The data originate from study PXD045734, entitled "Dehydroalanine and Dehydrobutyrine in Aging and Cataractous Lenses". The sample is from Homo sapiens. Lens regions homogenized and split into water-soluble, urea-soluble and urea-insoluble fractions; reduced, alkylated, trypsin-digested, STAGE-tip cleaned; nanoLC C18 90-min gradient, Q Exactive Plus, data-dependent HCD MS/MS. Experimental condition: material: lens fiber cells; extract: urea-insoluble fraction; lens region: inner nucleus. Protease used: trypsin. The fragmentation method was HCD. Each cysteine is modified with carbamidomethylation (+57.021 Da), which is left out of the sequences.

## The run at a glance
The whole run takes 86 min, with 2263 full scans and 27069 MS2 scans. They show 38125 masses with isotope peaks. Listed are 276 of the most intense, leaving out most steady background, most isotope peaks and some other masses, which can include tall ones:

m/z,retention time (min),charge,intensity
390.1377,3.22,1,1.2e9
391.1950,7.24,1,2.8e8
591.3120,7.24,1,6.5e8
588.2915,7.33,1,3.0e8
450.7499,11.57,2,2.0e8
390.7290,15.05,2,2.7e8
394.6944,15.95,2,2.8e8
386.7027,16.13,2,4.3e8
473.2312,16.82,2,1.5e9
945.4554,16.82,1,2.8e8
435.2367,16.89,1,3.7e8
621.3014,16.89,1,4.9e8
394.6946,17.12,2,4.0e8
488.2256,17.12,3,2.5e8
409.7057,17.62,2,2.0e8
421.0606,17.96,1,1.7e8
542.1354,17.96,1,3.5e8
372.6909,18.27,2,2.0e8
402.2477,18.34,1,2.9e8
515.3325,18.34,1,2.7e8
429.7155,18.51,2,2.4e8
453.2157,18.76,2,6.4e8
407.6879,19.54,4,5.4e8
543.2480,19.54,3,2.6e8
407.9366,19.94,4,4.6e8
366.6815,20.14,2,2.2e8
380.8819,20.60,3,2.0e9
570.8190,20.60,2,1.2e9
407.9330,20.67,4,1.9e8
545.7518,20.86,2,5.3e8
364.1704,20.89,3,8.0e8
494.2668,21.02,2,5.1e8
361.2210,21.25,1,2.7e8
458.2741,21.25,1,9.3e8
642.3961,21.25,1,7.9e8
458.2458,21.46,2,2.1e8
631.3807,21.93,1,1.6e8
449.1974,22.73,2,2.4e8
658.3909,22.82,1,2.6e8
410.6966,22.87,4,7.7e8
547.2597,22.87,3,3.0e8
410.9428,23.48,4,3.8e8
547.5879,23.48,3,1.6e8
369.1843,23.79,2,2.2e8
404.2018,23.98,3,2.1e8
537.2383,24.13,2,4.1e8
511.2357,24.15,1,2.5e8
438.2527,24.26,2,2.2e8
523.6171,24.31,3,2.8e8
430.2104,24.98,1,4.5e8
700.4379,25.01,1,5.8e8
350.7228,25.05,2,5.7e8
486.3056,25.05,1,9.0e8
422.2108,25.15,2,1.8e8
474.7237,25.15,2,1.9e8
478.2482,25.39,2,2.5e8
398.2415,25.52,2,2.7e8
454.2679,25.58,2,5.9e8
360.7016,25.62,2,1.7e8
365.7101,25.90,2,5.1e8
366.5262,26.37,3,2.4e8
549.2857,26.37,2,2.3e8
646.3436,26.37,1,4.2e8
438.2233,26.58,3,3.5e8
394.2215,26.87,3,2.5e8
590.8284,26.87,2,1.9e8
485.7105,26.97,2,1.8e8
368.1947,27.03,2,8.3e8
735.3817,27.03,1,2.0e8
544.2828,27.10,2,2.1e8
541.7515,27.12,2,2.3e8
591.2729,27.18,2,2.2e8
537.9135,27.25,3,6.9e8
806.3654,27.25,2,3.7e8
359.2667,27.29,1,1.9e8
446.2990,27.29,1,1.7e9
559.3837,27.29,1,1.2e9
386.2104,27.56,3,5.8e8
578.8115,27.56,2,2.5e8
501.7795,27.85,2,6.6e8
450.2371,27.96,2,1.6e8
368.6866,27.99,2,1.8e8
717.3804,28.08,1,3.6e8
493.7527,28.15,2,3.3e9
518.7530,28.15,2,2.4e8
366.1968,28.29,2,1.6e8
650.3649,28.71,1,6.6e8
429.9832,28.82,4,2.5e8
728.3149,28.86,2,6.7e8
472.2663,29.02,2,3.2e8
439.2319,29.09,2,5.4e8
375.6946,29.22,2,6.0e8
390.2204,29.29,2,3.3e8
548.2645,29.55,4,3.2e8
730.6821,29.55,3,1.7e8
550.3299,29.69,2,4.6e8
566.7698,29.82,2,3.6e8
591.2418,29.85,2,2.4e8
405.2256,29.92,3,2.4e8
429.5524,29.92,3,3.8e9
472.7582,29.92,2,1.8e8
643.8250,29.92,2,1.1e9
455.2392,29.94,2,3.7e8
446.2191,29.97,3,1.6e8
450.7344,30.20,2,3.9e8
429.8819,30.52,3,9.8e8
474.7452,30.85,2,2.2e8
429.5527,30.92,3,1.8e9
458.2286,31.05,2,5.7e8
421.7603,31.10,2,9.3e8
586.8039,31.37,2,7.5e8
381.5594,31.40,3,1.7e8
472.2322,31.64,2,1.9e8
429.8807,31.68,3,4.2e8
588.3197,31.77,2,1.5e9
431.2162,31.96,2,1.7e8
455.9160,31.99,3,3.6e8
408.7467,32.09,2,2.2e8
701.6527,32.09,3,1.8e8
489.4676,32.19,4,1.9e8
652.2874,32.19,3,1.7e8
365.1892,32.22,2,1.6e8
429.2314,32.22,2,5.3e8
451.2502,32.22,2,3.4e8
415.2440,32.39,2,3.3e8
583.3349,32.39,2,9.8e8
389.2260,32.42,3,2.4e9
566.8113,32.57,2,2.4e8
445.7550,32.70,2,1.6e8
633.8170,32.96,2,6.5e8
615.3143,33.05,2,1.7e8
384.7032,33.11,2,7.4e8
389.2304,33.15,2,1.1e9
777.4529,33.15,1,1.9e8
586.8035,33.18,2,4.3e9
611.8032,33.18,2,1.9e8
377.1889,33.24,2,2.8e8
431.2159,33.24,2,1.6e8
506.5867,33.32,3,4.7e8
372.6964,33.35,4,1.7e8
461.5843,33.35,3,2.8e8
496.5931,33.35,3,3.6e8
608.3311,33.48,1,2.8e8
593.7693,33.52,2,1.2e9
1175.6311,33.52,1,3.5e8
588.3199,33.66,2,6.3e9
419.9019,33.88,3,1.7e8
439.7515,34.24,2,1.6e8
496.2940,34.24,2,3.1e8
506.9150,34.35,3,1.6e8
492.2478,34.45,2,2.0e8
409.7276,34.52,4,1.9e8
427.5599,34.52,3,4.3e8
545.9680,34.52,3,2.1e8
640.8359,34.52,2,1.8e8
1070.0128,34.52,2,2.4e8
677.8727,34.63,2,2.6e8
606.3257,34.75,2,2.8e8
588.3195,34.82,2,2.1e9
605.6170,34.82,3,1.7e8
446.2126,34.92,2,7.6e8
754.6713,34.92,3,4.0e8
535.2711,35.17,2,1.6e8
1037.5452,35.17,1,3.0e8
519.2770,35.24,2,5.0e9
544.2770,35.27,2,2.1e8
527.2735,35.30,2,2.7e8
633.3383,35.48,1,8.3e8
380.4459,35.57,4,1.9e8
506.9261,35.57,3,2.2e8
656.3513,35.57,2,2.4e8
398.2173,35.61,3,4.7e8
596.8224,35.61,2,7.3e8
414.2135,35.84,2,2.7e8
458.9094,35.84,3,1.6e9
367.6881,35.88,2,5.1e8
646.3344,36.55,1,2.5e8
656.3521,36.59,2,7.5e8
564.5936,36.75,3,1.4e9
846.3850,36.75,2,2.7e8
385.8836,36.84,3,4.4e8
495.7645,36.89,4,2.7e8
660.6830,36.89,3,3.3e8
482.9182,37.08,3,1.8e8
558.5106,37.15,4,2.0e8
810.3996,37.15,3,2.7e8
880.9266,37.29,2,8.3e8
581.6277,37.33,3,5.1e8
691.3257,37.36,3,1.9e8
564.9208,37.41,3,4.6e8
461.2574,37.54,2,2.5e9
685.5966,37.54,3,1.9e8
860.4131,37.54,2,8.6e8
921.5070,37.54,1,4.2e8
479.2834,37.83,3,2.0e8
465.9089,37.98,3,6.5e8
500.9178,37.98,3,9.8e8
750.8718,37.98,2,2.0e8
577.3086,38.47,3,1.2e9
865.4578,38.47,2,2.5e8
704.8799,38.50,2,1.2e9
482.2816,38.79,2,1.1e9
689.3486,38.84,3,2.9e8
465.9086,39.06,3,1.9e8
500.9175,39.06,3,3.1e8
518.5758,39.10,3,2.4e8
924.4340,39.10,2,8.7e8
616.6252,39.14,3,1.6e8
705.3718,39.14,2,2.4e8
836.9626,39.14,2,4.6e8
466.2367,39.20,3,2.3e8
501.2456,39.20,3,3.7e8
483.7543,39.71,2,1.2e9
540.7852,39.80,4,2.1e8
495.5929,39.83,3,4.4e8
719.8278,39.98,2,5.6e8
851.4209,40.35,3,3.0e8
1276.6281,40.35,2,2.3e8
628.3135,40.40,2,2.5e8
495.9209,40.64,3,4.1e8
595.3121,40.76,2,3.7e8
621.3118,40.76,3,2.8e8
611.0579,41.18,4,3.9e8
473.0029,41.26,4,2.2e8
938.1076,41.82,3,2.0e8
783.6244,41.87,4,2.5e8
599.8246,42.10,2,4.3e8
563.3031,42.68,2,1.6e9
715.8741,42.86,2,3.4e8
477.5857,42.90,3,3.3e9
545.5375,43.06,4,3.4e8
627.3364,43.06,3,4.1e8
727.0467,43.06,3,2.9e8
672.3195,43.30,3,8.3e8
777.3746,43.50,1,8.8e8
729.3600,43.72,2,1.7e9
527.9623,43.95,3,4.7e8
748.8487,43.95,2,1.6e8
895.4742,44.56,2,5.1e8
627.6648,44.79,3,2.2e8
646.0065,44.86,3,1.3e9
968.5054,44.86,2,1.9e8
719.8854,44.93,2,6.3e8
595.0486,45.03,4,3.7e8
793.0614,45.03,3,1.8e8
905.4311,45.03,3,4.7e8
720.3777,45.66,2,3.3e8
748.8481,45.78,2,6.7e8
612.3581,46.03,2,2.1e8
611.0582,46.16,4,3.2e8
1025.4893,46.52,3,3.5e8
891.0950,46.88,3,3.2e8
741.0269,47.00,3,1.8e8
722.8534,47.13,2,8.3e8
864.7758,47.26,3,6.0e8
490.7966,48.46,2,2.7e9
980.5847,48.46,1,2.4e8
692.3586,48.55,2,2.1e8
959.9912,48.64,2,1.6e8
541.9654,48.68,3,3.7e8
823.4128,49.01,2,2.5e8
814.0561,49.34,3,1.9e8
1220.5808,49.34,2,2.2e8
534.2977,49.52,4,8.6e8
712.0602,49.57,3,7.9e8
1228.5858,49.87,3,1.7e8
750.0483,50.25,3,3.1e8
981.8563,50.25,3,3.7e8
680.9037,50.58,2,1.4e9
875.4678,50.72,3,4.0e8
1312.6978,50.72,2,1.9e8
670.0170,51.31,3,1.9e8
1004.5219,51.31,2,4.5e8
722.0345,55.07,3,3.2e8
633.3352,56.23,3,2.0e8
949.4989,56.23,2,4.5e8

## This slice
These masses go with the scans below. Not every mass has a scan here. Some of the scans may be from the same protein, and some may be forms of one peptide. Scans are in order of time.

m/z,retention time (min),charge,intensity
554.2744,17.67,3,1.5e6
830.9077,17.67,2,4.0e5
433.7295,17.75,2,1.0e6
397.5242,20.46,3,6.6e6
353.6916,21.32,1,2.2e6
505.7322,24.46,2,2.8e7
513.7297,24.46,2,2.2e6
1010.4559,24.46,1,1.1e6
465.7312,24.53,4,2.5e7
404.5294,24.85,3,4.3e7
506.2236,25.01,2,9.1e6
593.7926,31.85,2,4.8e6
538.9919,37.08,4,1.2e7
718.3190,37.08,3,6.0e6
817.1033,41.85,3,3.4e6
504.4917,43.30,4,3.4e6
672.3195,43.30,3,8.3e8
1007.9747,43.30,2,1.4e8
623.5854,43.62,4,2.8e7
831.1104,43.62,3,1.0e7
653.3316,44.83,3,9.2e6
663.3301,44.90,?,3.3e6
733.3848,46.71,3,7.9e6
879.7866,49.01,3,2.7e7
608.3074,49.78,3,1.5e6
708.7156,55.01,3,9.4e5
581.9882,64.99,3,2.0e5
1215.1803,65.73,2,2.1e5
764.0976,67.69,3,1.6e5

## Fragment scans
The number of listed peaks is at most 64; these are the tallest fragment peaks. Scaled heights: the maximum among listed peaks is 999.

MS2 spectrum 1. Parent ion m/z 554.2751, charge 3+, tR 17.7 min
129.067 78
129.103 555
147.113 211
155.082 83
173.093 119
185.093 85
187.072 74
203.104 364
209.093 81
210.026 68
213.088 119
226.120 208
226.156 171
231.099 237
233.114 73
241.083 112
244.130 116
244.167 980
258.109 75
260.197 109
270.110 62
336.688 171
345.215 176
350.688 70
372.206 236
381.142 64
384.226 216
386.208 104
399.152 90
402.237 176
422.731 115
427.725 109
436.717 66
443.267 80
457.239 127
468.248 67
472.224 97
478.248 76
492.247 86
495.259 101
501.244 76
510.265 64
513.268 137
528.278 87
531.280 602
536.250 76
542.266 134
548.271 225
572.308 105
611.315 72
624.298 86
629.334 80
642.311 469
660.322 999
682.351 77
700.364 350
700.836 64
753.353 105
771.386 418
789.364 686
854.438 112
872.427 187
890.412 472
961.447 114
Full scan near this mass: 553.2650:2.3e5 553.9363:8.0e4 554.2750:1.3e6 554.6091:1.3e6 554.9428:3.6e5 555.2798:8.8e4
Call: DKKAEGAATEEEGTPK
P(correct): 99%
Source protein: Brain acid soluble protein 1 (BASP1, P80723)
Assigned peaks:
147.113: y_1+
244.167: y_2+
345.215: y_3+
402.237: y_4+
531.280: y_5+
660.322: y_6+
789.364: y_7+
890.412: y_8+
961.447: y_9+
244.130: b_2+
443.267: b_4+
572.308: b_5+
629.334: b_6+
700.364: b_7+
350.688: b_7++
386.208: b_8++
501.244: b_10++
129.103: y_1-H2O+
226.156: y_2-H2O+
384.226: y_4-H2O+
513.268: y_5-H2O+
642.311: y_6-H2O+
472.224: y_9-H2O++
536.250: y_11-H2O++
700.836: y_14-NH3++
226.120: b_2-H2O+
611.315: b_6-H2O+
682.351: b_7-H2O+
854.438: b_9-H2O+
427.725: b_9-H2O++
492.247: b_10-H2O++
548.271: p-H2O+++
129.067: internal GA
155.082: internal AT-H2O
173.093: internal AT
187.072: internal EG
203.104: internal TE-CO
213.088: internal TE-H2O
231.099: internal TE
258.109: internal AEG

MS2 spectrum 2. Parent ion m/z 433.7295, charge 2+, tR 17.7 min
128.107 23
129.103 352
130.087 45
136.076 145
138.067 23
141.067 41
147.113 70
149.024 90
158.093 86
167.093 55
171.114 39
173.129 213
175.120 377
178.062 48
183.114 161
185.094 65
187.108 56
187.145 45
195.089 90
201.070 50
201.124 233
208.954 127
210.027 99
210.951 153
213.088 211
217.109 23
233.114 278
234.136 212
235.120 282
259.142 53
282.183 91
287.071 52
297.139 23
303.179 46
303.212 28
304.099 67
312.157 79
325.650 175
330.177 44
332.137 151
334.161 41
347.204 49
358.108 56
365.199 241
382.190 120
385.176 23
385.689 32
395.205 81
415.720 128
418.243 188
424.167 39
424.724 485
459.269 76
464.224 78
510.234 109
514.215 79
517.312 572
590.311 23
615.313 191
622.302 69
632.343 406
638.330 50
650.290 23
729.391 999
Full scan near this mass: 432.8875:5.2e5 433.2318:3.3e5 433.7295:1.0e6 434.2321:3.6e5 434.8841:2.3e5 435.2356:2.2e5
Call: HPDVAATR
P(correct): 99%
Source protein: Catenin alpha-2 (CTNNA2, P26232)
Assigned peaks:
175.120: y_1+
347.204: y_3+
418.243: y_4+
517.312: y_5+
632.343: y_6+
729.391: y_7+
365.199: y_7++
235.120: b_2+
158.093: y_1-NH3+
259.142: y_2-NH3+
330.177: y_3-NH3+
615.313: y_6-NH3+
217.109: b_2-H2O+
332.137: b_3-H2O+
424.724: p-H2O++
171.114: internal VA
185.094: internal PD-CO
213.088: internal PD
312.157: internal PDV

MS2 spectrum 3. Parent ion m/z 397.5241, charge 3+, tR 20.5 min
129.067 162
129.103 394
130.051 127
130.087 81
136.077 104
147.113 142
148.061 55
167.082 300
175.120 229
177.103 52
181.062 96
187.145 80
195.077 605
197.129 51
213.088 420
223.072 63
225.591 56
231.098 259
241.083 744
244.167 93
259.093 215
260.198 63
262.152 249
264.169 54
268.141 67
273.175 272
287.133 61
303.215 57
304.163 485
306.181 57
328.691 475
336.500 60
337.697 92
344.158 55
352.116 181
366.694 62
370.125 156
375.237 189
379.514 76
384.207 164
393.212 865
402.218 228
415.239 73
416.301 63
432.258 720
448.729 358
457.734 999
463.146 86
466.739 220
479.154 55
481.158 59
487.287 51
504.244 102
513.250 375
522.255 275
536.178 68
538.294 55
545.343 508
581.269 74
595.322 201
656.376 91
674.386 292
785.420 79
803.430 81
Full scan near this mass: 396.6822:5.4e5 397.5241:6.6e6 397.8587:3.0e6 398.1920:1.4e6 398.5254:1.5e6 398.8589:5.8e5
Call: EEEER[Deamidated]WRR
P(correct): 80%
Close rivals: EEEERWR[Deamidated]R (10%)
Same sequence; the site is what is uncertain.
Source protein: Formin-binding protein 4 (FNBP4, Q8N3X1)
Assigned peaks (top candidate):
175.120: y_1+
674.386: y_4+
337.697: y_4++
803.430: y_5+
402.218: y_5++
466.739: y_6++
259.093: b_2+
656.376: y_4-H2O+
785.420: y_5-H2O+
393.212: y_5-H2O++
457.734: y_6-H2O++
522.255: y_7-H2O++
241.083: b_2-H2O+
370.125: b_3-H2O+
231.098: a_2+

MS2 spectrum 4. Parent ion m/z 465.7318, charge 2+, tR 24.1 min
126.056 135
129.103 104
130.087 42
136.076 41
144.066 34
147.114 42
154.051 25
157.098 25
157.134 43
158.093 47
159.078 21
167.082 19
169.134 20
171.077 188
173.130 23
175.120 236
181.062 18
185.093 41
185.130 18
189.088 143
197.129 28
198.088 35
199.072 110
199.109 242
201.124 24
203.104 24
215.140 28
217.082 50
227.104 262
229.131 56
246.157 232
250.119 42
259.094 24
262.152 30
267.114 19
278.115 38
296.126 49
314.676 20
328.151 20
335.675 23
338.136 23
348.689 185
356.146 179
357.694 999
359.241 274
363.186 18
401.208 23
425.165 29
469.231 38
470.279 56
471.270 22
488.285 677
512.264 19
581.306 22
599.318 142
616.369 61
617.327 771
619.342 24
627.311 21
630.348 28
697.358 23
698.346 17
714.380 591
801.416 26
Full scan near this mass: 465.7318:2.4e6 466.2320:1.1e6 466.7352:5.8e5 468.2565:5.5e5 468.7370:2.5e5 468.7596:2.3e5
Call: ESPQ[Deamidated]EIAR
P(correct): 99%
Source protein: Sorbitol dehydrogenase (SORD, Q00796)
Assigned peaks:
175.120: y_1+
246.157: y_2+
359.241: y_3+
488.285: y_4+
617.327: y_5+
714.380: y_6+
357.694: y_6++
801.416: y_7+
401.208: y_7++
217.082: b_2+
158.093: y_1-NH3+
229.131: y_2-NH3+
470.279: y_4-H2O+
599.318: y_5-H2O+
697.358: y_6-NH3+
348.689: y_6-H2O++
199.072: b_2-H2O+
296.126: b_3-H2O+
425.165: b_4-H2O+
189.088: a_2+
157.098: internal SP-CO
157.134: internal IA-CO
167.082: internal SP-H2O
185.093: internal SP
185.130: internal IA
199.109: internal PQ[Deamidated]-CO
227.104: internal PQ[Deamidated]
259.094: internal Q[Deamidated]E
338.136: internal PQ[Deamidated]E-H2O
356.146: internal PQ[Deamidated]E
469.231: internal PQ[Deamidated]EI

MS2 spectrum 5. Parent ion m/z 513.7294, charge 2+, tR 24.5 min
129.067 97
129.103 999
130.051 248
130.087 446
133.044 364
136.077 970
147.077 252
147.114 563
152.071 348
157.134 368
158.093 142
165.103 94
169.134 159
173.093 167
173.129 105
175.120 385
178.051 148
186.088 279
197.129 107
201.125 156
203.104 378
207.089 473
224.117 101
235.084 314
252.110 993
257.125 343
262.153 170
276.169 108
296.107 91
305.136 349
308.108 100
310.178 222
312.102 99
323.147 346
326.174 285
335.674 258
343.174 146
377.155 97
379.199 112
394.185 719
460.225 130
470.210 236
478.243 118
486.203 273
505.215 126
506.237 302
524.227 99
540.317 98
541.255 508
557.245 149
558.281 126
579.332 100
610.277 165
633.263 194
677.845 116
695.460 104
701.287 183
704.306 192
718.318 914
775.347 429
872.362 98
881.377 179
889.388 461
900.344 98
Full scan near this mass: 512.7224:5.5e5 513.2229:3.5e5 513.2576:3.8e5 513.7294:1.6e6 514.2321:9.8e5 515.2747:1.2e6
Call: no reliable match

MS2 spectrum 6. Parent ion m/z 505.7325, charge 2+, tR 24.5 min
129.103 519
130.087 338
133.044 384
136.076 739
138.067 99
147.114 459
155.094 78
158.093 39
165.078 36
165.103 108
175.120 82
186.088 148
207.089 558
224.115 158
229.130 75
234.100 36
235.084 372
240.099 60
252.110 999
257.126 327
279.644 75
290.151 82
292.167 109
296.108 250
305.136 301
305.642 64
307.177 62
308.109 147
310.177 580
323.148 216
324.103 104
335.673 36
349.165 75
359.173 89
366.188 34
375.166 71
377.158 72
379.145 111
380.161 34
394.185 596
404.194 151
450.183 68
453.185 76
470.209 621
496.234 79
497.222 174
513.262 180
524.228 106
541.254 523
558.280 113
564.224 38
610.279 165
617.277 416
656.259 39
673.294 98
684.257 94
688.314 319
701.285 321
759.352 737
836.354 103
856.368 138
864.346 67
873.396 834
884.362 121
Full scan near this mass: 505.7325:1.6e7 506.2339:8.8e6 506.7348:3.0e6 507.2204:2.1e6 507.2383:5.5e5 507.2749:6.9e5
Call: HNAAFCYK
P(correct): 99%
Source protein: Sorbitol dehydrogenase (SORD, Q00796)
Assigned peaks:
147.114: y_1+
310.177: y_2+
470.209: y_3+
617.277: y_4+
688.314: y_5+
759.352: y_6+
873.396: y_7+
252.110: b_2+
323.148: b_3+
394.185: b_4+
541.254: b_5+
701.285: b_6+
864.346: b_7+
129.103: y_1-H2O+
130.087: y_1-NH3+
292.167: y_2-H2O+
453.185: y_3-NH3+
856.368: y_7-NH3+
234.100: b_2-H2O+
235.084: b_2-NH3+
305.136: b_3-H2O+
377.158: b_4-NH3+
524.228: b_5-NH3+
684.257: b_6-NH3+
224.115: a_2+
366.188: a_4+
513.262: a_5+
673.294: a_6+
836.354: a_7+
497.222: p-NH3++
158.093: internal NA-CO
186.088: internal NA
257.126: internal NAA
290.151: internal AAF
296.108: internal CY-CO
308.109: internal FC
324.103: internal CY
379.145: internal AFC
404.194: internal NAAF
450.183: internal AAFC
133.044: imm(C(cam))
136.076: imm(Y)

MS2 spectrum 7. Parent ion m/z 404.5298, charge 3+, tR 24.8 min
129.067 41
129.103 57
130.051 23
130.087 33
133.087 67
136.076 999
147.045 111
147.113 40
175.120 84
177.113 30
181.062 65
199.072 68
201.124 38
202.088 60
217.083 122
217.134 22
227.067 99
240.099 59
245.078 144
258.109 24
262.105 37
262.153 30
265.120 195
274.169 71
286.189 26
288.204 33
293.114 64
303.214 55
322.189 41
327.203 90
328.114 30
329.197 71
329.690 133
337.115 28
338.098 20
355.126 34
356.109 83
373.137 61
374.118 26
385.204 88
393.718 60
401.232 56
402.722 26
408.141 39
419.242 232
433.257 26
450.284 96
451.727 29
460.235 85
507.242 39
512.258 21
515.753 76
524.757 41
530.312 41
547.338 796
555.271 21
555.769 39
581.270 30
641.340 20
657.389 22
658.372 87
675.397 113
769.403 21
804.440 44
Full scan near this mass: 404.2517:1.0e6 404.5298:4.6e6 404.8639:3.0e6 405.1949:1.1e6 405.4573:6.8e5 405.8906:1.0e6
Call: no confident match

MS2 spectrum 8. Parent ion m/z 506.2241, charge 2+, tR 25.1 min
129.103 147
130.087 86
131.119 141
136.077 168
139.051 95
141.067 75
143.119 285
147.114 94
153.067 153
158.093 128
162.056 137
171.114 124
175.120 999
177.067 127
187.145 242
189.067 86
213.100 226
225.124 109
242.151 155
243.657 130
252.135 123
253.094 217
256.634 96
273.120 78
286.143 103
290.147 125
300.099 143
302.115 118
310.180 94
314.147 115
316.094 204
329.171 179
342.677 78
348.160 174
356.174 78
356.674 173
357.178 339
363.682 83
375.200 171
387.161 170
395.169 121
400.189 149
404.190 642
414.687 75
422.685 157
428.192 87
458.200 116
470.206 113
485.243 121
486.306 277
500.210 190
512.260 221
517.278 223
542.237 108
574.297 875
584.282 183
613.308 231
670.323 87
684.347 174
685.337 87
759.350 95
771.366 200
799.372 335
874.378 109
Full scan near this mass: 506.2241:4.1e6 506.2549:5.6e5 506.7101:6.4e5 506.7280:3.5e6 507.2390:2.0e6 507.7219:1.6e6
Relative to scan 6, the neutral mass is about 0.98 Da heavier. Shared peaks include that scan's y_1+, y_2+, y_3+ and y_6+. Moved by the same mass: scan 6's b_2+ to 253.094, b_4+ to 395.169, b_5+ to 542.237, y_7+ to 874.378.
Call: HN[Deamidated]AAFCYK
P(correct): 90%
Source protein: Sorbitol dehydrogenase (SORD, Q00796)
Assigned peaks:
147.114: y_1+
310.180: y_2+
470.206: y_3+
759.350: y_6+
874.378: y_7+
253.094: b_2+
395.169: b_4+
542.237: b_5+
129.103: y_1-H2O+
130.087: y_1-NH3+
136.077: imm(Y)

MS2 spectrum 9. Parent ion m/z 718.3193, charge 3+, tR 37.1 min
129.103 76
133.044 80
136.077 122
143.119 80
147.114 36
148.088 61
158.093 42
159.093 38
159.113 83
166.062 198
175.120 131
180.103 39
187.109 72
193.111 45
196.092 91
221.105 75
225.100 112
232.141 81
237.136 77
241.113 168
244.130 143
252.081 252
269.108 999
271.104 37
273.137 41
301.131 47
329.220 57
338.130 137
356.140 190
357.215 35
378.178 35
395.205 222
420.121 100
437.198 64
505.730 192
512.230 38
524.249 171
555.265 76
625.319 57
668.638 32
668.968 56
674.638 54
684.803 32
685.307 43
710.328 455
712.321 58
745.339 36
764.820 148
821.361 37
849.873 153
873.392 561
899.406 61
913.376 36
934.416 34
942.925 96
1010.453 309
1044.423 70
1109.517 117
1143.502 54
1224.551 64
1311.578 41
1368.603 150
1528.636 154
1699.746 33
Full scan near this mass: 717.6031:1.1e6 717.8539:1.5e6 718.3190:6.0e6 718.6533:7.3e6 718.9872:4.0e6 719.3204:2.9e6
Call: MHSVGICGSDVHYWEYGR
P(correct): 99%
Source protein: Sorbitol dehydrogenase (SORD, Q00796)
Assigned peaks:
175.120: y_1+
232.141: y_2+
395.205: y_3+
524.249: y_4+
710.328: y_5+
873.392: y_6+
437.198: y_6++
1010.453: y_7+
505.730: y_7++
1109.517: y_8+
555.265: y_8++
1224.551: y_9+
1311.578: y_10+
1368.603: y_11+
684.803: y_11++
1528.636: y_12+
764.820: y_12++
821.361: y_13++
849.873: y_14++
899.406: y_15++
942.925: y_16++
674.638: y_17+++
269.108: b_2+
356.140: b_3+
512.230: b_5+
625.319: b_6+
1044.423: b_10+
1143.502: b_11+
158.093: y_1-NH3+
378.178: y_3-NH3+
934.416: y_16-NH3++
338.130: b_3-H2O+
241.113: a_2+
712.321: p-H2O+++
159.113: internal SV-CO
187.109: internal SV
225.100: internal HS
237.136: internal VH
244.130: internal SVG
273.137: internal HY-CO
301.131: internal HY
357.215: internal SVGI
420.121: internal CGSD
133.044: imm(C(cam))
136.077: imm(Y)
159.093: imm(W)
685.307: y_11++ isotope

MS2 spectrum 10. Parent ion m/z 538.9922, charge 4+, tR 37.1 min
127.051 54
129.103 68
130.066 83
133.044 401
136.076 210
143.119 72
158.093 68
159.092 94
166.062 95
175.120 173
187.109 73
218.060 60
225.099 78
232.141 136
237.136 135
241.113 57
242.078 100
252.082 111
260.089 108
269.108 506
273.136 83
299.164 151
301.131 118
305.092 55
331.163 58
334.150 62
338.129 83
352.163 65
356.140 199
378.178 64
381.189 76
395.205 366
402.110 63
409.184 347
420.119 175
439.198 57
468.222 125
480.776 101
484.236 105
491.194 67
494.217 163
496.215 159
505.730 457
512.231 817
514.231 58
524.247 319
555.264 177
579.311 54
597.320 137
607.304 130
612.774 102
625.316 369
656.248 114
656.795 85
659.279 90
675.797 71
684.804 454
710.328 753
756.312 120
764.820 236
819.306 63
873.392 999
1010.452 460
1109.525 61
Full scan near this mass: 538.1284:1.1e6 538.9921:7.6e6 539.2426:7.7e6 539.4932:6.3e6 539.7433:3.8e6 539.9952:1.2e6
Same neutral mass as scan 9, in a different charge state and at about the same time. Recurring here: scan 9's y_5+, y_6+, y_7+, y_7++, y_8+, y_8++, y_11++ and y_12++.
Call: MHSVGICGSDVHYWEYGR
P(correct): 99%
Source protein: Sorbitol dehydrogenase (SORD, Q00796)
Assigned peaks:
175.120: y_1+
232.141: y_2+
395.205: y_3+
524.247: y_4+
710.328: y_5+
873.392: y_6+
1010.452: y_7+
505.730: y_7++
1109.525: y_8+
555.264: y_8++
612.774: y_9++
684.804: y_11++
764.820: y_12++
269.108: b_2+
356.140: b_3+
512.231: b_5+
625.316: b_6+
158.093: y_1-NH3+
378.178: y_3-NH3+
675.797: y_11-H2O++
756.312: y_12-NH3++
338.129: b_3-H2O+
494.217: b_5-H2O+
607.304: b_6-H2O+
241.113: a_2+
484.236: a_5+
597.320: a_6+
187.109: internal SV
218.060: internal CG
225.099: internal HS
237.136: internal VH
242.078: internal GSD-H2O
260.089: internal GSD
273.136: internal HY-CO
301.131: internal HY
305.092: internal CGS
352.163: internal DVH
381.189: internal HSVG
420.119: internal CGSD
439.198: internal SDVH
133.044: imm(C(cam))
136.076: imm(Y)
159.092: imm(W)

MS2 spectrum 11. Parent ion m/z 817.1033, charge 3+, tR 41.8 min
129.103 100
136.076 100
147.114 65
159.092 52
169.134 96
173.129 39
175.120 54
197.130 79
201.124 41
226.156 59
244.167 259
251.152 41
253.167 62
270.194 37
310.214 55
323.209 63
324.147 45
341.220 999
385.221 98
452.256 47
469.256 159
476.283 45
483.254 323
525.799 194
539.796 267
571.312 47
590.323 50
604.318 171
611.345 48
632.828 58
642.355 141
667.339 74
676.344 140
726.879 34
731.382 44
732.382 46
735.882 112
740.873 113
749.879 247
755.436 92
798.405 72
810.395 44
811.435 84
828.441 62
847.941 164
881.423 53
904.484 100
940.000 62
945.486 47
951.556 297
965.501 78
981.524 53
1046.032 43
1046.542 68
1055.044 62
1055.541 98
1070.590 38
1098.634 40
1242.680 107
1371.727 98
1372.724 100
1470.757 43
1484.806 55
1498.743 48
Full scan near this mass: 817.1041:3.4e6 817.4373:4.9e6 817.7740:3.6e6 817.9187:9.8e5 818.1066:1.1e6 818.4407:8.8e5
Call: LRDKQ[Deamidated]WHLEGSFPVLATEPPK
P(correct): 90%
Source protein: Beta-crystallin B1 (CRYBB1, P53674)
Assigned peaks:
147.114: y_1+
244.167: y_2+
341.220: y_3+
571.312: y_5+
755.436: y_7+
951.556: y_9+
476.283: y_9++
1098.634: y_10+
1242.680: y_12+
1371.727: y_13+
1484.806: y_14+
811.435: y_15++
270.194: b_2+
385.221: b_3+
642.355: b_5+
828.441: b_6+
965.501: b_7+
483.254: b_7++
539.796: b_8++
604.318: b_9++
632.828: b_10++
676.344: b_11++
1498.743: b_12+
749.879: b_12++
798.405: b_13++
847.941: b_14++
904.484: b_15++
940.000: b_16++
1055.044: b_18++
129.103: y_1-H2O+
226.156: y_2-H2O+
323.209: y_3-H2O+
452.256: y_4-H2O+
253.167: b_2-NH3+
667.339: b_11-H2O++
740.873: b_12-H2O++
981.524: b_17-H2O++
1046.032: b_18-H2O++
1046.542: b_18-NH3++
1470.757: a_12+
169.134: internal PV-CO
197.130: internal PV
251.152: internal HL
310.214: internal PVL
324.147: internal WH
611.345: internal PVLATE
159.092: imm(W)
1055.541: b_18++ isotope
1372.724: y_13+ isotope

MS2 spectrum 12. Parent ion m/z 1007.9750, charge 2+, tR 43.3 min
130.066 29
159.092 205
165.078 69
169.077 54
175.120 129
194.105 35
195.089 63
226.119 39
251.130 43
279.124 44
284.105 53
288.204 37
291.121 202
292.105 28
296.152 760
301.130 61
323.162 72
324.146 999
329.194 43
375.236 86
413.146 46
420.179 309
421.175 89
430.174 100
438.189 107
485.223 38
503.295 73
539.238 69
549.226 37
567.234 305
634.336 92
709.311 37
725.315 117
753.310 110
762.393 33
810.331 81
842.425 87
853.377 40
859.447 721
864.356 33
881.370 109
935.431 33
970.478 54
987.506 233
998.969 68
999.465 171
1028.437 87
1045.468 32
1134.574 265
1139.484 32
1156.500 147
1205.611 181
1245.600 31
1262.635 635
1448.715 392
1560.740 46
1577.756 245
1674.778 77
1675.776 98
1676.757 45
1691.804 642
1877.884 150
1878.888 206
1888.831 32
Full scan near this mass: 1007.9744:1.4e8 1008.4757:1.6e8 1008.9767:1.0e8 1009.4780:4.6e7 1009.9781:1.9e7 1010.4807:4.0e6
Call: HWNEWGAFQPQMQSLR
P(correct): 99%
Source protein: Beta-crystallin B1 (CRYBB1, P53674)
Assigned peaks:
175.120: y_1+
288.204: y_2+
375.236: y_3+
503.295: y_4+
634.336: y_5+
762.393: y_6+
859.447: y_7+
987.506: y_8+
1134.574: y_9+
1205.611: y_10+
1262.635: y_11+
1448.715: y_12+
1577.756: y_13+
1691.804: y_14+
1877.884: y_15+
324.146: b_2+
438.189: b_3+
567.234: b_4+
753.310: b_5+
810.331: b_6+
881.370: b_7+
1028.437: b_8+
1156.500: b_9+
842.425: y_7-NH3+
970.478: y_8-NH3+
1245.600: y_11-NH3+
1560.740: y_13-NH3+
1674.778: y_14-NH3+
420.179: b_3-H2O+
549.226: b_4-H2O+
296.152: a_2+
539.238: a_4+
725.315: a_5+
853.377: a_7+
998.969: p-H2O++
999.465: p-NH3++
226.119: internal QP
301.130: internal WN
430.174: internal WNE
159.092: imm(W)
1675.776: y_14-NH3+ isotope
1878.888: y_15+ isotope

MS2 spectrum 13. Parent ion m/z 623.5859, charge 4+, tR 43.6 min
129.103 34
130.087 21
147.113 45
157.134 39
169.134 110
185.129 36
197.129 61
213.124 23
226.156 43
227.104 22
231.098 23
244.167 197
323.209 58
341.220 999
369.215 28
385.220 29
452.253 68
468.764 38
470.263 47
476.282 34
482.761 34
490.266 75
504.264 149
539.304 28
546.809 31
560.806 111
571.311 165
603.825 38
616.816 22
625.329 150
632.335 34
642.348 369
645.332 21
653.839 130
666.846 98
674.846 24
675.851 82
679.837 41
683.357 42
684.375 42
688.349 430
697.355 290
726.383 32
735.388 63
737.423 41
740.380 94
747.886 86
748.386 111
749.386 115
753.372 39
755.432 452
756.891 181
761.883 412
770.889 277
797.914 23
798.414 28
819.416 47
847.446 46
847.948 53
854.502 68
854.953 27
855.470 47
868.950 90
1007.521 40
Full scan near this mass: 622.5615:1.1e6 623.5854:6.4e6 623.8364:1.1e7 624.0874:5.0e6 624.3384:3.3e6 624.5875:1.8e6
Relative to scan 11, the neutral mass is about 42.03 Da heavier. Shared peaks include that scan's b_3+, y_1+, y_2+, y_3+, y_5+, y_7+ and y_9++. Moved by the same mass, divided by the ion's charge: that scan's b_5+ to 684.375, b_7+ to 1007.521, b_7++ to 504.264, b_8++ to 560.806, b_9++ to 625.329.
Call: LRDK[Carbamyl]QWHLEGSFPVLATEPPK
P(correct): 85%
Source protein: Beta-crystallin B1 (CRYBB1, P53674)
Assigned peaks:
147.113: y_1+
244.167: y_2+
341.220: y_3+
470.263: y_4+
571.311: y_5+
642.348: y_6+
755.432: y_7+
854.502: y_8+
476.282: y_9++
385.220: b_3+
684.375: b_5+
1007.521: b_7+
504.264: b_7++
560.806: b_8++
625.329: b_9++
653.839: b_10++
697.355: b_11++
770.889: b_12++
819.416: b_13++
868.950: b_14++
129.103: y_1-H2O+
130.087: y_1-NH3+
226.156: y_2-H2O+
323.209: y_3-H2O+
452.253: y_4-H2O+
737.423: y_7-H2O+
369.215: y_7-H2O++
616.816: b_9-NH3++
645.332: b_10-NH3++
688.349: b_11-H2O++
761.883: b_12-H2O++
157.134: internal LA-CO
169.134: internal PV-CO
185.129: internal LA
197.129: internal PV
227.104: internal EP
231.098: internal TE

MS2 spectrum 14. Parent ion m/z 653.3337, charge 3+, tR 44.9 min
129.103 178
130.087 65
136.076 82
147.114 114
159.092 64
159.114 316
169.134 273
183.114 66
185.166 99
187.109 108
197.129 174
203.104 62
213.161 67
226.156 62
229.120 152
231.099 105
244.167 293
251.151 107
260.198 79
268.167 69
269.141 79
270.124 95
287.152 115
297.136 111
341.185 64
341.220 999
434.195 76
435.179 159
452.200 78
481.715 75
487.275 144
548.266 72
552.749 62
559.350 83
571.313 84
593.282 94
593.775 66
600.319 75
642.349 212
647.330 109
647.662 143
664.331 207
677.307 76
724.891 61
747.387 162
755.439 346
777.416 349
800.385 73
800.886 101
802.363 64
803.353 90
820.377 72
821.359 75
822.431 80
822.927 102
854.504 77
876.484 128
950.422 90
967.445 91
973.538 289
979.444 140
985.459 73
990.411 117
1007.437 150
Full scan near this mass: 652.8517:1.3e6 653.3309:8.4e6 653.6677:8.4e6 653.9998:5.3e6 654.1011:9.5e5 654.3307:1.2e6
Call: not identified

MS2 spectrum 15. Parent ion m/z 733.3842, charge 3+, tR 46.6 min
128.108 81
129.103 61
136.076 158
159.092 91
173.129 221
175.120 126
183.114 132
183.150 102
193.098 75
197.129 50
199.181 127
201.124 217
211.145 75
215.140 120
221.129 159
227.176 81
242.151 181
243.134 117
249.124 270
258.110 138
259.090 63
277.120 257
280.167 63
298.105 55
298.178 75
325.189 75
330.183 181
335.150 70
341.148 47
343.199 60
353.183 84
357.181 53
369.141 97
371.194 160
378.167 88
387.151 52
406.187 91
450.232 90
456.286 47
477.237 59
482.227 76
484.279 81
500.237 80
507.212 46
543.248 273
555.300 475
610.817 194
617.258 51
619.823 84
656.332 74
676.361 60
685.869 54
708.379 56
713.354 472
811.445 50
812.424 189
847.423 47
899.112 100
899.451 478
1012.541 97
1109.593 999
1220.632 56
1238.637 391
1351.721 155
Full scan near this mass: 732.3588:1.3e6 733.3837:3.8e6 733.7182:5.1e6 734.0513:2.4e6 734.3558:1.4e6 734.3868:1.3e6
Call: VTFEEGALIEPLSVGIHACR
P(correct): 99%
Source protein: Sorbitol dehydrogenase (SORD, Q00796)
Assigned peaks:
175.120: y_1+
335.150: y_2+
406.187: y_3+
543.248: y_4+
656.332: y_5+
713.354: y_6+
357.181: y_6++
812.424: y_7+
899.451: y_8+
450.232: y_8++
1012.541: y_9+
1109.593: y_10+
555.300: y_10++
1238.637: y_11+
619.823: y_11++
1351.721: y_12+
676.361: y_12++
201.124: b_2+
477.237: b_4+
847.423: b_8+
1220.632: y_11-H2O+
610.817: y_11-H2O++
183.114: b_2-H2O+
330.183: b_3-H2O+
173.129: a_2+
183.150: internal PL-CO
199.181: internal LI-CO
211.145: internal PL
215.140: internal IE-CO
221.129: internal TF-CO
227.176: internal LI
242.151: internal GAL
243.134: internal IE
249.124: internal TF
258.110: internal EGA
277.120: internal FE
280.167: internal PLS-H2O
298.178: internal PLS
371.194: internal EGAL
378.167: internal TFE
387.151: internal EEGA
507.212: internal TFEE

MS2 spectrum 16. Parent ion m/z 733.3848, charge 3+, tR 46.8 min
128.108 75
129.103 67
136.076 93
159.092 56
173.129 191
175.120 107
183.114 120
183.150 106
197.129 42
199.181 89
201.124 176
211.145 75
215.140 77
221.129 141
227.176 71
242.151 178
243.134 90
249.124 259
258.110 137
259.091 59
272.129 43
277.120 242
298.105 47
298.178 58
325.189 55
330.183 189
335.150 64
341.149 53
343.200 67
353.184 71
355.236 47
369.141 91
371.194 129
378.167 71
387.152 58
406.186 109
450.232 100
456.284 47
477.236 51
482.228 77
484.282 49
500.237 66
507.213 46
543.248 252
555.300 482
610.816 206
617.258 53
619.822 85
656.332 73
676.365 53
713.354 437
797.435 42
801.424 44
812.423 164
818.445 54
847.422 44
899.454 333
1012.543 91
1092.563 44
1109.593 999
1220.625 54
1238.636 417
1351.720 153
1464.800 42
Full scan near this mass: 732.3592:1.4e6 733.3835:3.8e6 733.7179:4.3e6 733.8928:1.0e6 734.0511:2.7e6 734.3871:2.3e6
The same precursor as scan 15 and at about the same time. Recurring here: that scan's y_8++, y_9+, y_10+, y_10++, y_11+, y_11++, y_12+ and y_12++.
Call: VTFEEGALIEPLSVGIHACR
P(correct): 99%
Source protein: Sorbitol dehydrogenase (SORD, Q00796)
Assigned peaks:
175.120: y_1+
335.150: y_2+
406.186: y_3+
543.248: y_4+
272.129: y_4++
656.332: y_5+
713.354: y_6+
812.423: y_7+
899.454: y_8+
450.232: y_8++
1012.543: y_9+
1109.593: y_10+
555.300: y_10++
1238.636: y_11+
619.822: y_11++
1351.720: y_12+
676.365: y_12++
1464.800: y_13+
201.124: b_2+
477.236: b_4+
847.422: b_8+
1092.563: y_10-NH3+
1220.625: y_11-H2O+
610.816: y_11-H2O++
183.114: b_2-H2O+
330.183: b_3-H2O+
173.129: a_2+
183.150: internal PL-CO
199.181: internal LI-CO
211.145: internal PL
215.140: internal IE-CO
221.129: internal TF-CO
227.176: internal LI
242.151: internal GAL
243.134: internal IE
249.124: internal TF
258.110: internal EGA
277.120: internal FE
298.178: internal PLS
355.236: internal GALI
371.194: internal EGAL
378.167: internal TFE
387.152: internal EEGA
507.213: internal TFEE

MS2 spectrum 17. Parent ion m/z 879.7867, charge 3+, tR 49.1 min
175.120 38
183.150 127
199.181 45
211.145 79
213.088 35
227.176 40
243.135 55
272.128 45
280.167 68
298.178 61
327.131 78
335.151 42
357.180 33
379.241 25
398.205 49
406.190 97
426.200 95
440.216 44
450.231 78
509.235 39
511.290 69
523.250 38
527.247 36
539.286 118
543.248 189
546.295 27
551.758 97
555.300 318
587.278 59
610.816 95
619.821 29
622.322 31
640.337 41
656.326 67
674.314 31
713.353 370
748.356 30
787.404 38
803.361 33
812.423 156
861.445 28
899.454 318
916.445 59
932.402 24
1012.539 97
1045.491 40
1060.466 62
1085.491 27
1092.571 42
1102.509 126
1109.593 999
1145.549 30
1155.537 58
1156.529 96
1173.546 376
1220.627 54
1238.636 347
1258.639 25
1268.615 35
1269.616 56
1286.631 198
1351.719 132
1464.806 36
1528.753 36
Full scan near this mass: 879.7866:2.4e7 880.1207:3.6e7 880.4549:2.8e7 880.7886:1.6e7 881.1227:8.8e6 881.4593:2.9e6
Against scan 16, this peptide measures about 439.21 Da heavier. Shared peaks include scan 16's y_8++, y_9+, y_10+, y_10++, y_11+, y_11++, y_12+ and y_13+. Moved by the same mass: scan 16's b_2+ to 640.337 (b_6+ here), b_4+ to 916.445 (b_8+ here), b_8+ to 1286.631 (b_12+ here).
Call: LPDNVTFEEGALIEPLSVGIHACR
P(correct): 65%
Close rivals: PLDNVTFEEGALIEPLSVGIHACR (30%)
The order of two neighbouring residues is in doubt.
Source protein: Sorbitol dehydrogenase (SORD, Q00796), if the peptide is right
Assigned peaks (top candidate):
175.120: y_1+
335.151: y_2+
406.190: y_3+
543.248: y_4+
272.128: y_4++
656.326: y_5+
713.353: y_6+
357.180: y_6++
812.423: y_7+
899.454: y_8+
450.231: y_8++
1012.539: y_9+
1109.593: y_10+
555.300: y_10++
1238.636: y_11+
619.821: y_11++
1351.719: y_12+
1464.806: y_13+
211.145: b_2+
440.216: b_4+
539.286: b_5+
640.337: b_6+
787.404: b_7+
916.445: b_8+
1045.491: b_9+
1102.509: b_10+
1173.546: b_11+
1286.631: b_12+
1528.753: b_14+
398.205: y_7-NH3++
1092.571: y_10-NH3+
546.295: y_10-H2O++
1220.627: y_11-H2O+
610.816: y_11-H2O++
622.322: b_6-H2O+
1085.491: b_10-NH3+
1155.537: b_11-H2O+
1156.529: b_11-NH3+
1268.615: b_12-H2O+
1269.616: b_12-NH3+
183.150: a_2+
298.178: a_3+
511.290: a_5+
1145.549: a_11+
1258.639: a_12+
199.181: internal LI-CO
213.088: internal PD
227.176: internal LI
243.135: internal IE
327.131: internal PDN
426.200: internal PDNV
527.247: internal PDNVT
674.314: internal PDNVTF

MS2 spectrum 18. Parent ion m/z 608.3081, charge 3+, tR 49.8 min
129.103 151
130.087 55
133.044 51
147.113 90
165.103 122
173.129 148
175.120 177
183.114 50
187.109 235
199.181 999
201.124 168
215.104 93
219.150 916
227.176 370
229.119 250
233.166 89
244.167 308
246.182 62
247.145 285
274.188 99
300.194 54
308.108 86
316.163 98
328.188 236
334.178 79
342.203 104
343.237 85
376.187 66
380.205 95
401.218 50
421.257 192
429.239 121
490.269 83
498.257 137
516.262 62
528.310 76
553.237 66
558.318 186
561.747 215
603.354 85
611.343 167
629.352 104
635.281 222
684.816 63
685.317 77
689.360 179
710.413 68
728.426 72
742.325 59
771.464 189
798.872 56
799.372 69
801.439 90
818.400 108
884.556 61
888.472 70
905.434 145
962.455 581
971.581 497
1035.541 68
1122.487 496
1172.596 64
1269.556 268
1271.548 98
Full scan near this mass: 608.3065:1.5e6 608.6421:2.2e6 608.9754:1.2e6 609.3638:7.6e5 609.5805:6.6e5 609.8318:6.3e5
Call: LILDVFCGSQ[Deamidated]MHFVR
P(correct): 99%
Source protein: Glucose-6-phosphate 1-dehydrogenase (G6PD, P11413)
Assigned peaks:
175.120: y_1+
274.188: y_2+
421.257: y_3+
558.318: y_4+
689.360: y_5+
818.400: y_6+
905.434: y_7+
962.455: y_8+
1122.487: y_9+
561.747: y_9++
1269.556: y_10+
635.281: y_10++
684.816: y_11++
742.325: y_12++
798.872: y_13++
227.176: b_2+
553.237: y_9-NH3++
199.181: a_2+
187.109: internal DV-CO
201.124: internal LD-CO
215.104: internal DV
219.150: internal VF-CO
229.119: internal LD
247.145: internal VF
308.108: internal FC
328.188: internal LDV
342.203: internal ILD
133.044: imm(C(cam))
685.317: y_11++ isotope
799.372: y_13++ isotope

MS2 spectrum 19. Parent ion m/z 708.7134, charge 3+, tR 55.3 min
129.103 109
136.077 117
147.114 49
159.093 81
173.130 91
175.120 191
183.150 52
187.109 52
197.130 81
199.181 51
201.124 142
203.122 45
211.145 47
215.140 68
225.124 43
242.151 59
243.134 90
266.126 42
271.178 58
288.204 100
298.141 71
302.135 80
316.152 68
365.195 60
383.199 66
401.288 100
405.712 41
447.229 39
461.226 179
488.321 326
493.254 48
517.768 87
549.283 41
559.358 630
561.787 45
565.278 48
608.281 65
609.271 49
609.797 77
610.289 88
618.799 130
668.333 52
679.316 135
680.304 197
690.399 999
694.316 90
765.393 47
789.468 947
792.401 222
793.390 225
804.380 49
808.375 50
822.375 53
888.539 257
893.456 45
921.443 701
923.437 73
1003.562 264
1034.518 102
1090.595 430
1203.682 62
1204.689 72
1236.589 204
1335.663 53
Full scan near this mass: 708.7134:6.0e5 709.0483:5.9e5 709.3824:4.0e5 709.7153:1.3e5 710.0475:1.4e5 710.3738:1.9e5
Call: VQHQDALQ[Deamidated]ISDVVMASLLR
P(correct): 90%
Source protein: Importin subunit beta-1 (KPNB1, Q14974)
Assigned peaks:
175.120: y_1+
288.204: y_2+
401.288: y_3+
488.321: y_4+
559.358: y_5+
690.399: y_6+
789.468: y_7+
888.539: y_8+
1003.562: y_9+
1090.595: y_10+
1203.682: y_11+
365.195: b_3+
493.254: b_4+
608.281: b_5+
679.316: b_6+
792.401: b_7+
921.443: b_8+
461.226: b_8++
517.768: b_9++
1236.589: b_11+
618.799: b_11++
1335.663: b_12+
668.333: b_12++
271.178: y_2-NH3+
609.797: b_11-H2O++
610.289: b_11-NH3++
893.456: a_8+
173.130: internal IS-CO
201.124: internal IS
215.140: internal LQ[Deamidated]-CO
243.134: internal LQ[Deamidated]
266.126: internal QH
298.141: internal ISD-H2O
302.135: internal SDV
316.152: internal ISD
1204.689: y_11+ isotope

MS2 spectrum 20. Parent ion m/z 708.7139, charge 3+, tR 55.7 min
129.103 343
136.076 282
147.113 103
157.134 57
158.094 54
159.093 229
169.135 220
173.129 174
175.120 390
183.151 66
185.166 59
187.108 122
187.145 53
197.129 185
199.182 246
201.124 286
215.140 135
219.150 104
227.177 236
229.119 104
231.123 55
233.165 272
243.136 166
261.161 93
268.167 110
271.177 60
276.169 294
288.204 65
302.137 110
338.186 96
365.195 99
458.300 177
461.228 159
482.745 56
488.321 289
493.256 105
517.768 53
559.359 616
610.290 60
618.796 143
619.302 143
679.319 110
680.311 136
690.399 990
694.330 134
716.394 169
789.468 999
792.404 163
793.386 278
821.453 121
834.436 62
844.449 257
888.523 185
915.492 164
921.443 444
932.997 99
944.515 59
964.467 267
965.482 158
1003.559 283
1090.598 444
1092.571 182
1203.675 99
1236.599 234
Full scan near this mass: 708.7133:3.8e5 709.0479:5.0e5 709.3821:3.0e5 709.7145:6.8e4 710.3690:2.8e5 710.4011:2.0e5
Same precursor as scan 19 and at about the same time. The peaks in common include that scan's y_2+, y_4+, y_5+, y_6+, y_7+, y_9+, y_10+ and y_11+.
Call: VQHQDALQ[Deamidated]ISDVVMASLLR
P(correct): 90%
Source protein: Importin subunit beta-1 (KPNB1, Q14974)
Assigned peaks:
175.120: y_1+
288.204: y_2+
488.321: y_4+
559.359: y_5+
690.399: y_6+
789.468: y_7+
1003.559: y_9+
1090.598: y_10+
1203.675: y_11+
365.195: b_3+
493.256: b_4+
679.319: b_6+
792.404: b_7+
921.443: b_8+
461.228: b_8++
517.768: b_9++
1236.599: b_11+
618.796: b_11++
158.094: y_1-NH3+
271.177: y_2-NH3+
610.290: b_11-NH3++
173.129: internal IS-CO
199.182: internal LL-CO
201.124: internal IS
215.140: internal LQ[Deamidated]-CO
227.177: internal LL
243.136: internal LQ[Deamidated]
302.137: internal SDV
619.302: b_11++ isotope

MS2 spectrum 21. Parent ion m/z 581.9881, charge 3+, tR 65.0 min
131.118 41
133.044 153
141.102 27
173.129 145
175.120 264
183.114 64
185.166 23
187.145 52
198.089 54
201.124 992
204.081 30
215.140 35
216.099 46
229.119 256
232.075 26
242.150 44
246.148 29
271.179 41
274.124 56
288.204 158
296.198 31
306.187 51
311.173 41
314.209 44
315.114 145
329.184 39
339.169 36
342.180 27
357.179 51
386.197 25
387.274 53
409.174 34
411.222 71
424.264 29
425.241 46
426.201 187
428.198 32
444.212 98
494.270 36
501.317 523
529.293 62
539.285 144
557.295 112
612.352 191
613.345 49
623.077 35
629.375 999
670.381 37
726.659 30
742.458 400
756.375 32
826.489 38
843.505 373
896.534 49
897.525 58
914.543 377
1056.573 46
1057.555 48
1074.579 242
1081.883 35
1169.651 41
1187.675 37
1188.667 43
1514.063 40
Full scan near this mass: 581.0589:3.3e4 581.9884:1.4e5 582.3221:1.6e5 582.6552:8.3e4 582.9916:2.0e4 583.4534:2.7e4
Call: DLQSLLCATLQNVLR
P(correct): 99%
Source protein: Importin subunit beta-1 (KPNB1, Q14974)
Assigned peaks:
175.120: y_1+
288.204: y_2+
387.274: y_3+
501.317: y_4+
629.375: y_5+
742.458: y_6+
843.505: y_7+
914.543: y_8+
1074.579: y_9+
229.119: b_2+
357.179: b_3+
444.212: b_4+
557.295: b_5+
670.381: b_6+
271.179: y_2-NH3+
612.352: y_5-NH3+
826.489: y_7-NH3+
896.534: y_8-H2O+
897.525: y_8-NH3+
1056.573: y_9-H2O+
1057.555: y_9-NH3+
1169.651: y_10-H2O+
339.169: b_3-H2O+
426.201: b_4-H2O+
539.285: b_5-H2O+
201.124: a_2+
329.184: a_3+
187.145: internal TL-CO
198.089: internal QS-H2O
204.081: internal CA-CO
215.140: internal TL
216.099: internal QS
232.075: internal CA
242.150: internal LQ
274.124: internal LC
296.198: internal SLL-H2O
314.209: internal SLL
342.180: internal QNV
133.044: imm(C(cam))

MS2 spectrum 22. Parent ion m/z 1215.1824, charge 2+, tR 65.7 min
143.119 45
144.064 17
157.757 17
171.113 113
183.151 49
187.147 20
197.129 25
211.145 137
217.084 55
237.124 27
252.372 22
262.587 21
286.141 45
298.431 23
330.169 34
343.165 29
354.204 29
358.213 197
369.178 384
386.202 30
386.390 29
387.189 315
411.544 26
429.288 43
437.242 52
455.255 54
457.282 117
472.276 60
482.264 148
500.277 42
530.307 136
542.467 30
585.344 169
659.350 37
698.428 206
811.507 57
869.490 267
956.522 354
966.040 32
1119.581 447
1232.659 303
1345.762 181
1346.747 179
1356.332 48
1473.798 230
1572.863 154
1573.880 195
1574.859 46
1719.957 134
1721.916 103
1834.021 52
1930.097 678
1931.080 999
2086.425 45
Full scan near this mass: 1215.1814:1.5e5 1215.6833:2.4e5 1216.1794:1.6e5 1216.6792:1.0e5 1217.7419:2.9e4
Call: GLN[Deamidated]TIPLFVQLLYSPIENIQR
P(correct): 99%
Source protein: Catenin beta-1 (CTNNB1, P35222)
Assigned peaks:
530.307: y_4+
659.350: y_5+
869.490: y_7+
956.522: y_8+
1119.581: y_9+
1232.659: y_10+
1345.762: y_11+
1473.798: y_12+
1572.863: y_13+
1719.957: y_14+
1930.097: y_16+
171.113: b_2+
286.141: b_3+
387.189: b_4+
500.277: b_5+
369.178: b_4-H2O+
482.264: b_5-H2O+
143.119: a_2+
472.276: a_5+
183.151: internal IP-CO
211.145: internal IP
217.084: internal N[Deamidated]T
330.169: internal LN[Deamidated]T
358.213: internal PLF
457.282: internal PLFV
585.344: internal PLFVQ
698.428: internal PLFVQL

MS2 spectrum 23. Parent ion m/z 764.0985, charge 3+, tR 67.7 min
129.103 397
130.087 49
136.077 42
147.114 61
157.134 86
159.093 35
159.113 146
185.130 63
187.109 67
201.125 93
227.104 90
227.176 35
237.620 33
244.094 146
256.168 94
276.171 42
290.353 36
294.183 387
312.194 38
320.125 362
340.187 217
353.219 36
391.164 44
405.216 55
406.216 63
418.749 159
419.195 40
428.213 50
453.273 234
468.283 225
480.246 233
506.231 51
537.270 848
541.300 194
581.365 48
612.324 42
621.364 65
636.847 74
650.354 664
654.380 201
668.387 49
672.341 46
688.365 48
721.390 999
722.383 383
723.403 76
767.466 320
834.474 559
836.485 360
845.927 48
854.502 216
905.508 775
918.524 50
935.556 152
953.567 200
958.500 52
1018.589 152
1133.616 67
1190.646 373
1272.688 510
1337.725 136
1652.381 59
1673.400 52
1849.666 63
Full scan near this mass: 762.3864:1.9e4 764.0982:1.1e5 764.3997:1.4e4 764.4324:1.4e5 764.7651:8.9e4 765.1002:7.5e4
Call: SVKPQ[Deamidated]ILSVFGDIALAIGGEFK
P(correct): 95%
Source protein: Importin subunit beta-1 (KPNB1, Q14974)
Assigned peaks:
147.114: y_1+
294.183: y_2+
480.246: y_4+
537.270: y_5+
650.354: y_6+
721.390: y_7+
834.474: y_8+
905.508: y_9+
1018.589: y_10+
1133.616: y_11+
1190.646: y_12+
1337.725: y_13+
187.109: b_2+
541.300: b_5+
654.380: b_6+
767.466: b_7+
854.502: b_8+
953.567: b_9+
1272.688: b_12+
636.847: b_12++
129.103: y_1-H2O+
130.087: y_1-NH3+
276.171: y_2-H2O+
405.216: y_3-H2O+
836.485: b_8-H2O+
418.749: b_8-H2O++
935.556: b_9-H2O+
468.283: b_9-H2O++
159.113: a_2+
157.134: internal IA-CO
185.130: internal IA
201.125: internal LS
227.104: internal PQ[Deamidated]
227.176: internal IL
244.094: internal GGE
256.168: internal ALA
320.125: internal FGD
340.187: internal PQ[Deamidated]I
391.164: internal GGEF
419.195: internal VFGD
453.273: internal PQ[Deamidated]IL

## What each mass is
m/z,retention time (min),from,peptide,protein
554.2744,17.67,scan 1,DKKAEGAATEEEGTPK,BASP1
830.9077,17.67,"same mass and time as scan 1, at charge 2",DKKAEGAATEEEGTPK,BASP1
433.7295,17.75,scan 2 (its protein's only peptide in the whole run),HPDVAATR,CTNNA2 (rests on one peptide)
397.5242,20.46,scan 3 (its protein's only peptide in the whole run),EEEER[Deamidated]WRR (site uncertain),FNBP4 (rests on one peptide)
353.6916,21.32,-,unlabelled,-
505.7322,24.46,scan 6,HNAAFCYK,SORD
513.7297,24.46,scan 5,unlabelled,-
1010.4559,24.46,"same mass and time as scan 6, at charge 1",HNAAFCYK,SORD
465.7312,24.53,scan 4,ESPQ[Deamidated]EIAR,SORD
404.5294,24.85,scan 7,unlabelled,-
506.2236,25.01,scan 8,HN[Deamidated]AAFCYK,SORD
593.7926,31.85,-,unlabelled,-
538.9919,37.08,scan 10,MHSVGICGSDVHYWEYGR,SORD
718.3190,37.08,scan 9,MHSVGICGSDVHYWEYGR,SORD
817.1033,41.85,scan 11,LRDKQ[Deamidated]WHLEGSFPVLATEPPK,CRYBB1
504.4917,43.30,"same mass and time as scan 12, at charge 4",HWNEWGAFQPQMQSLR,CRYBB1
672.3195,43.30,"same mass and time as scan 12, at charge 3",HWNEWGAFQPQMQSLR,CRYBB1
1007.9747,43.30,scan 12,HWNEWGAFQPQMQSLR,CRYBB1
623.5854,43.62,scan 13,LRDK[Carbamyl]QWHLEGSFPVLATEPPK,CRYBB1
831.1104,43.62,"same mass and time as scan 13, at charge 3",LRDK[Carbamyl]QWHLEGSFPVLATEPPK,CRYBB1
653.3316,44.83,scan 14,unlabelled,-
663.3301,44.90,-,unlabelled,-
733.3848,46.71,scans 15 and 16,VTFEEGALIEPLSVGIHACR,SORD
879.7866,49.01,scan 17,LPDNVTFEEGALIEPLSVGIHACR (uncertain),"SORD, if the peptide is right"
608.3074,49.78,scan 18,LILDVFCGSQ[Deamidated]MHFVR,G6PD
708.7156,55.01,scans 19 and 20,VQHQDALQ[Deamidated]ISDVVMASLLR,KPNB1
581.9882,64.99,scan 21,DLQSLLCATLQNVLR,KPNB1
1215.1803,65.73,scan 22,GLN[Deamidated]TIPLFVQLLYSPIENIQR,CTNNB1
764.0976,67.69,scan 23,SVKPQ[Deamidated]ILSVFGDIALAIGGEFK,KPNB1

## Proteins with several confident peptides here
- Scans 4, 6, 8, 9, 10, 15 and 16: 4 peptides of Sorbitol dehydrogenase (SORD, Q00796). These scans cover residues 39-56, 135-142, 147-166 and 227-234 of its 357 residues. Scan 17 may belong here too.
- Scans 11, 12 and 13: 2 peptides of Beta-crystallin B1 (CRYBB1, P53674). These scans cover residues 215-230 and 232-252 of its 252 residues.
- Scans 19, 20, 21 and 23: 3 peptides of Importin subunit beta-1 (KPNB1, Q14974). These scans cover residues 579-593, 595-613 and 708-729 of its 876 residues.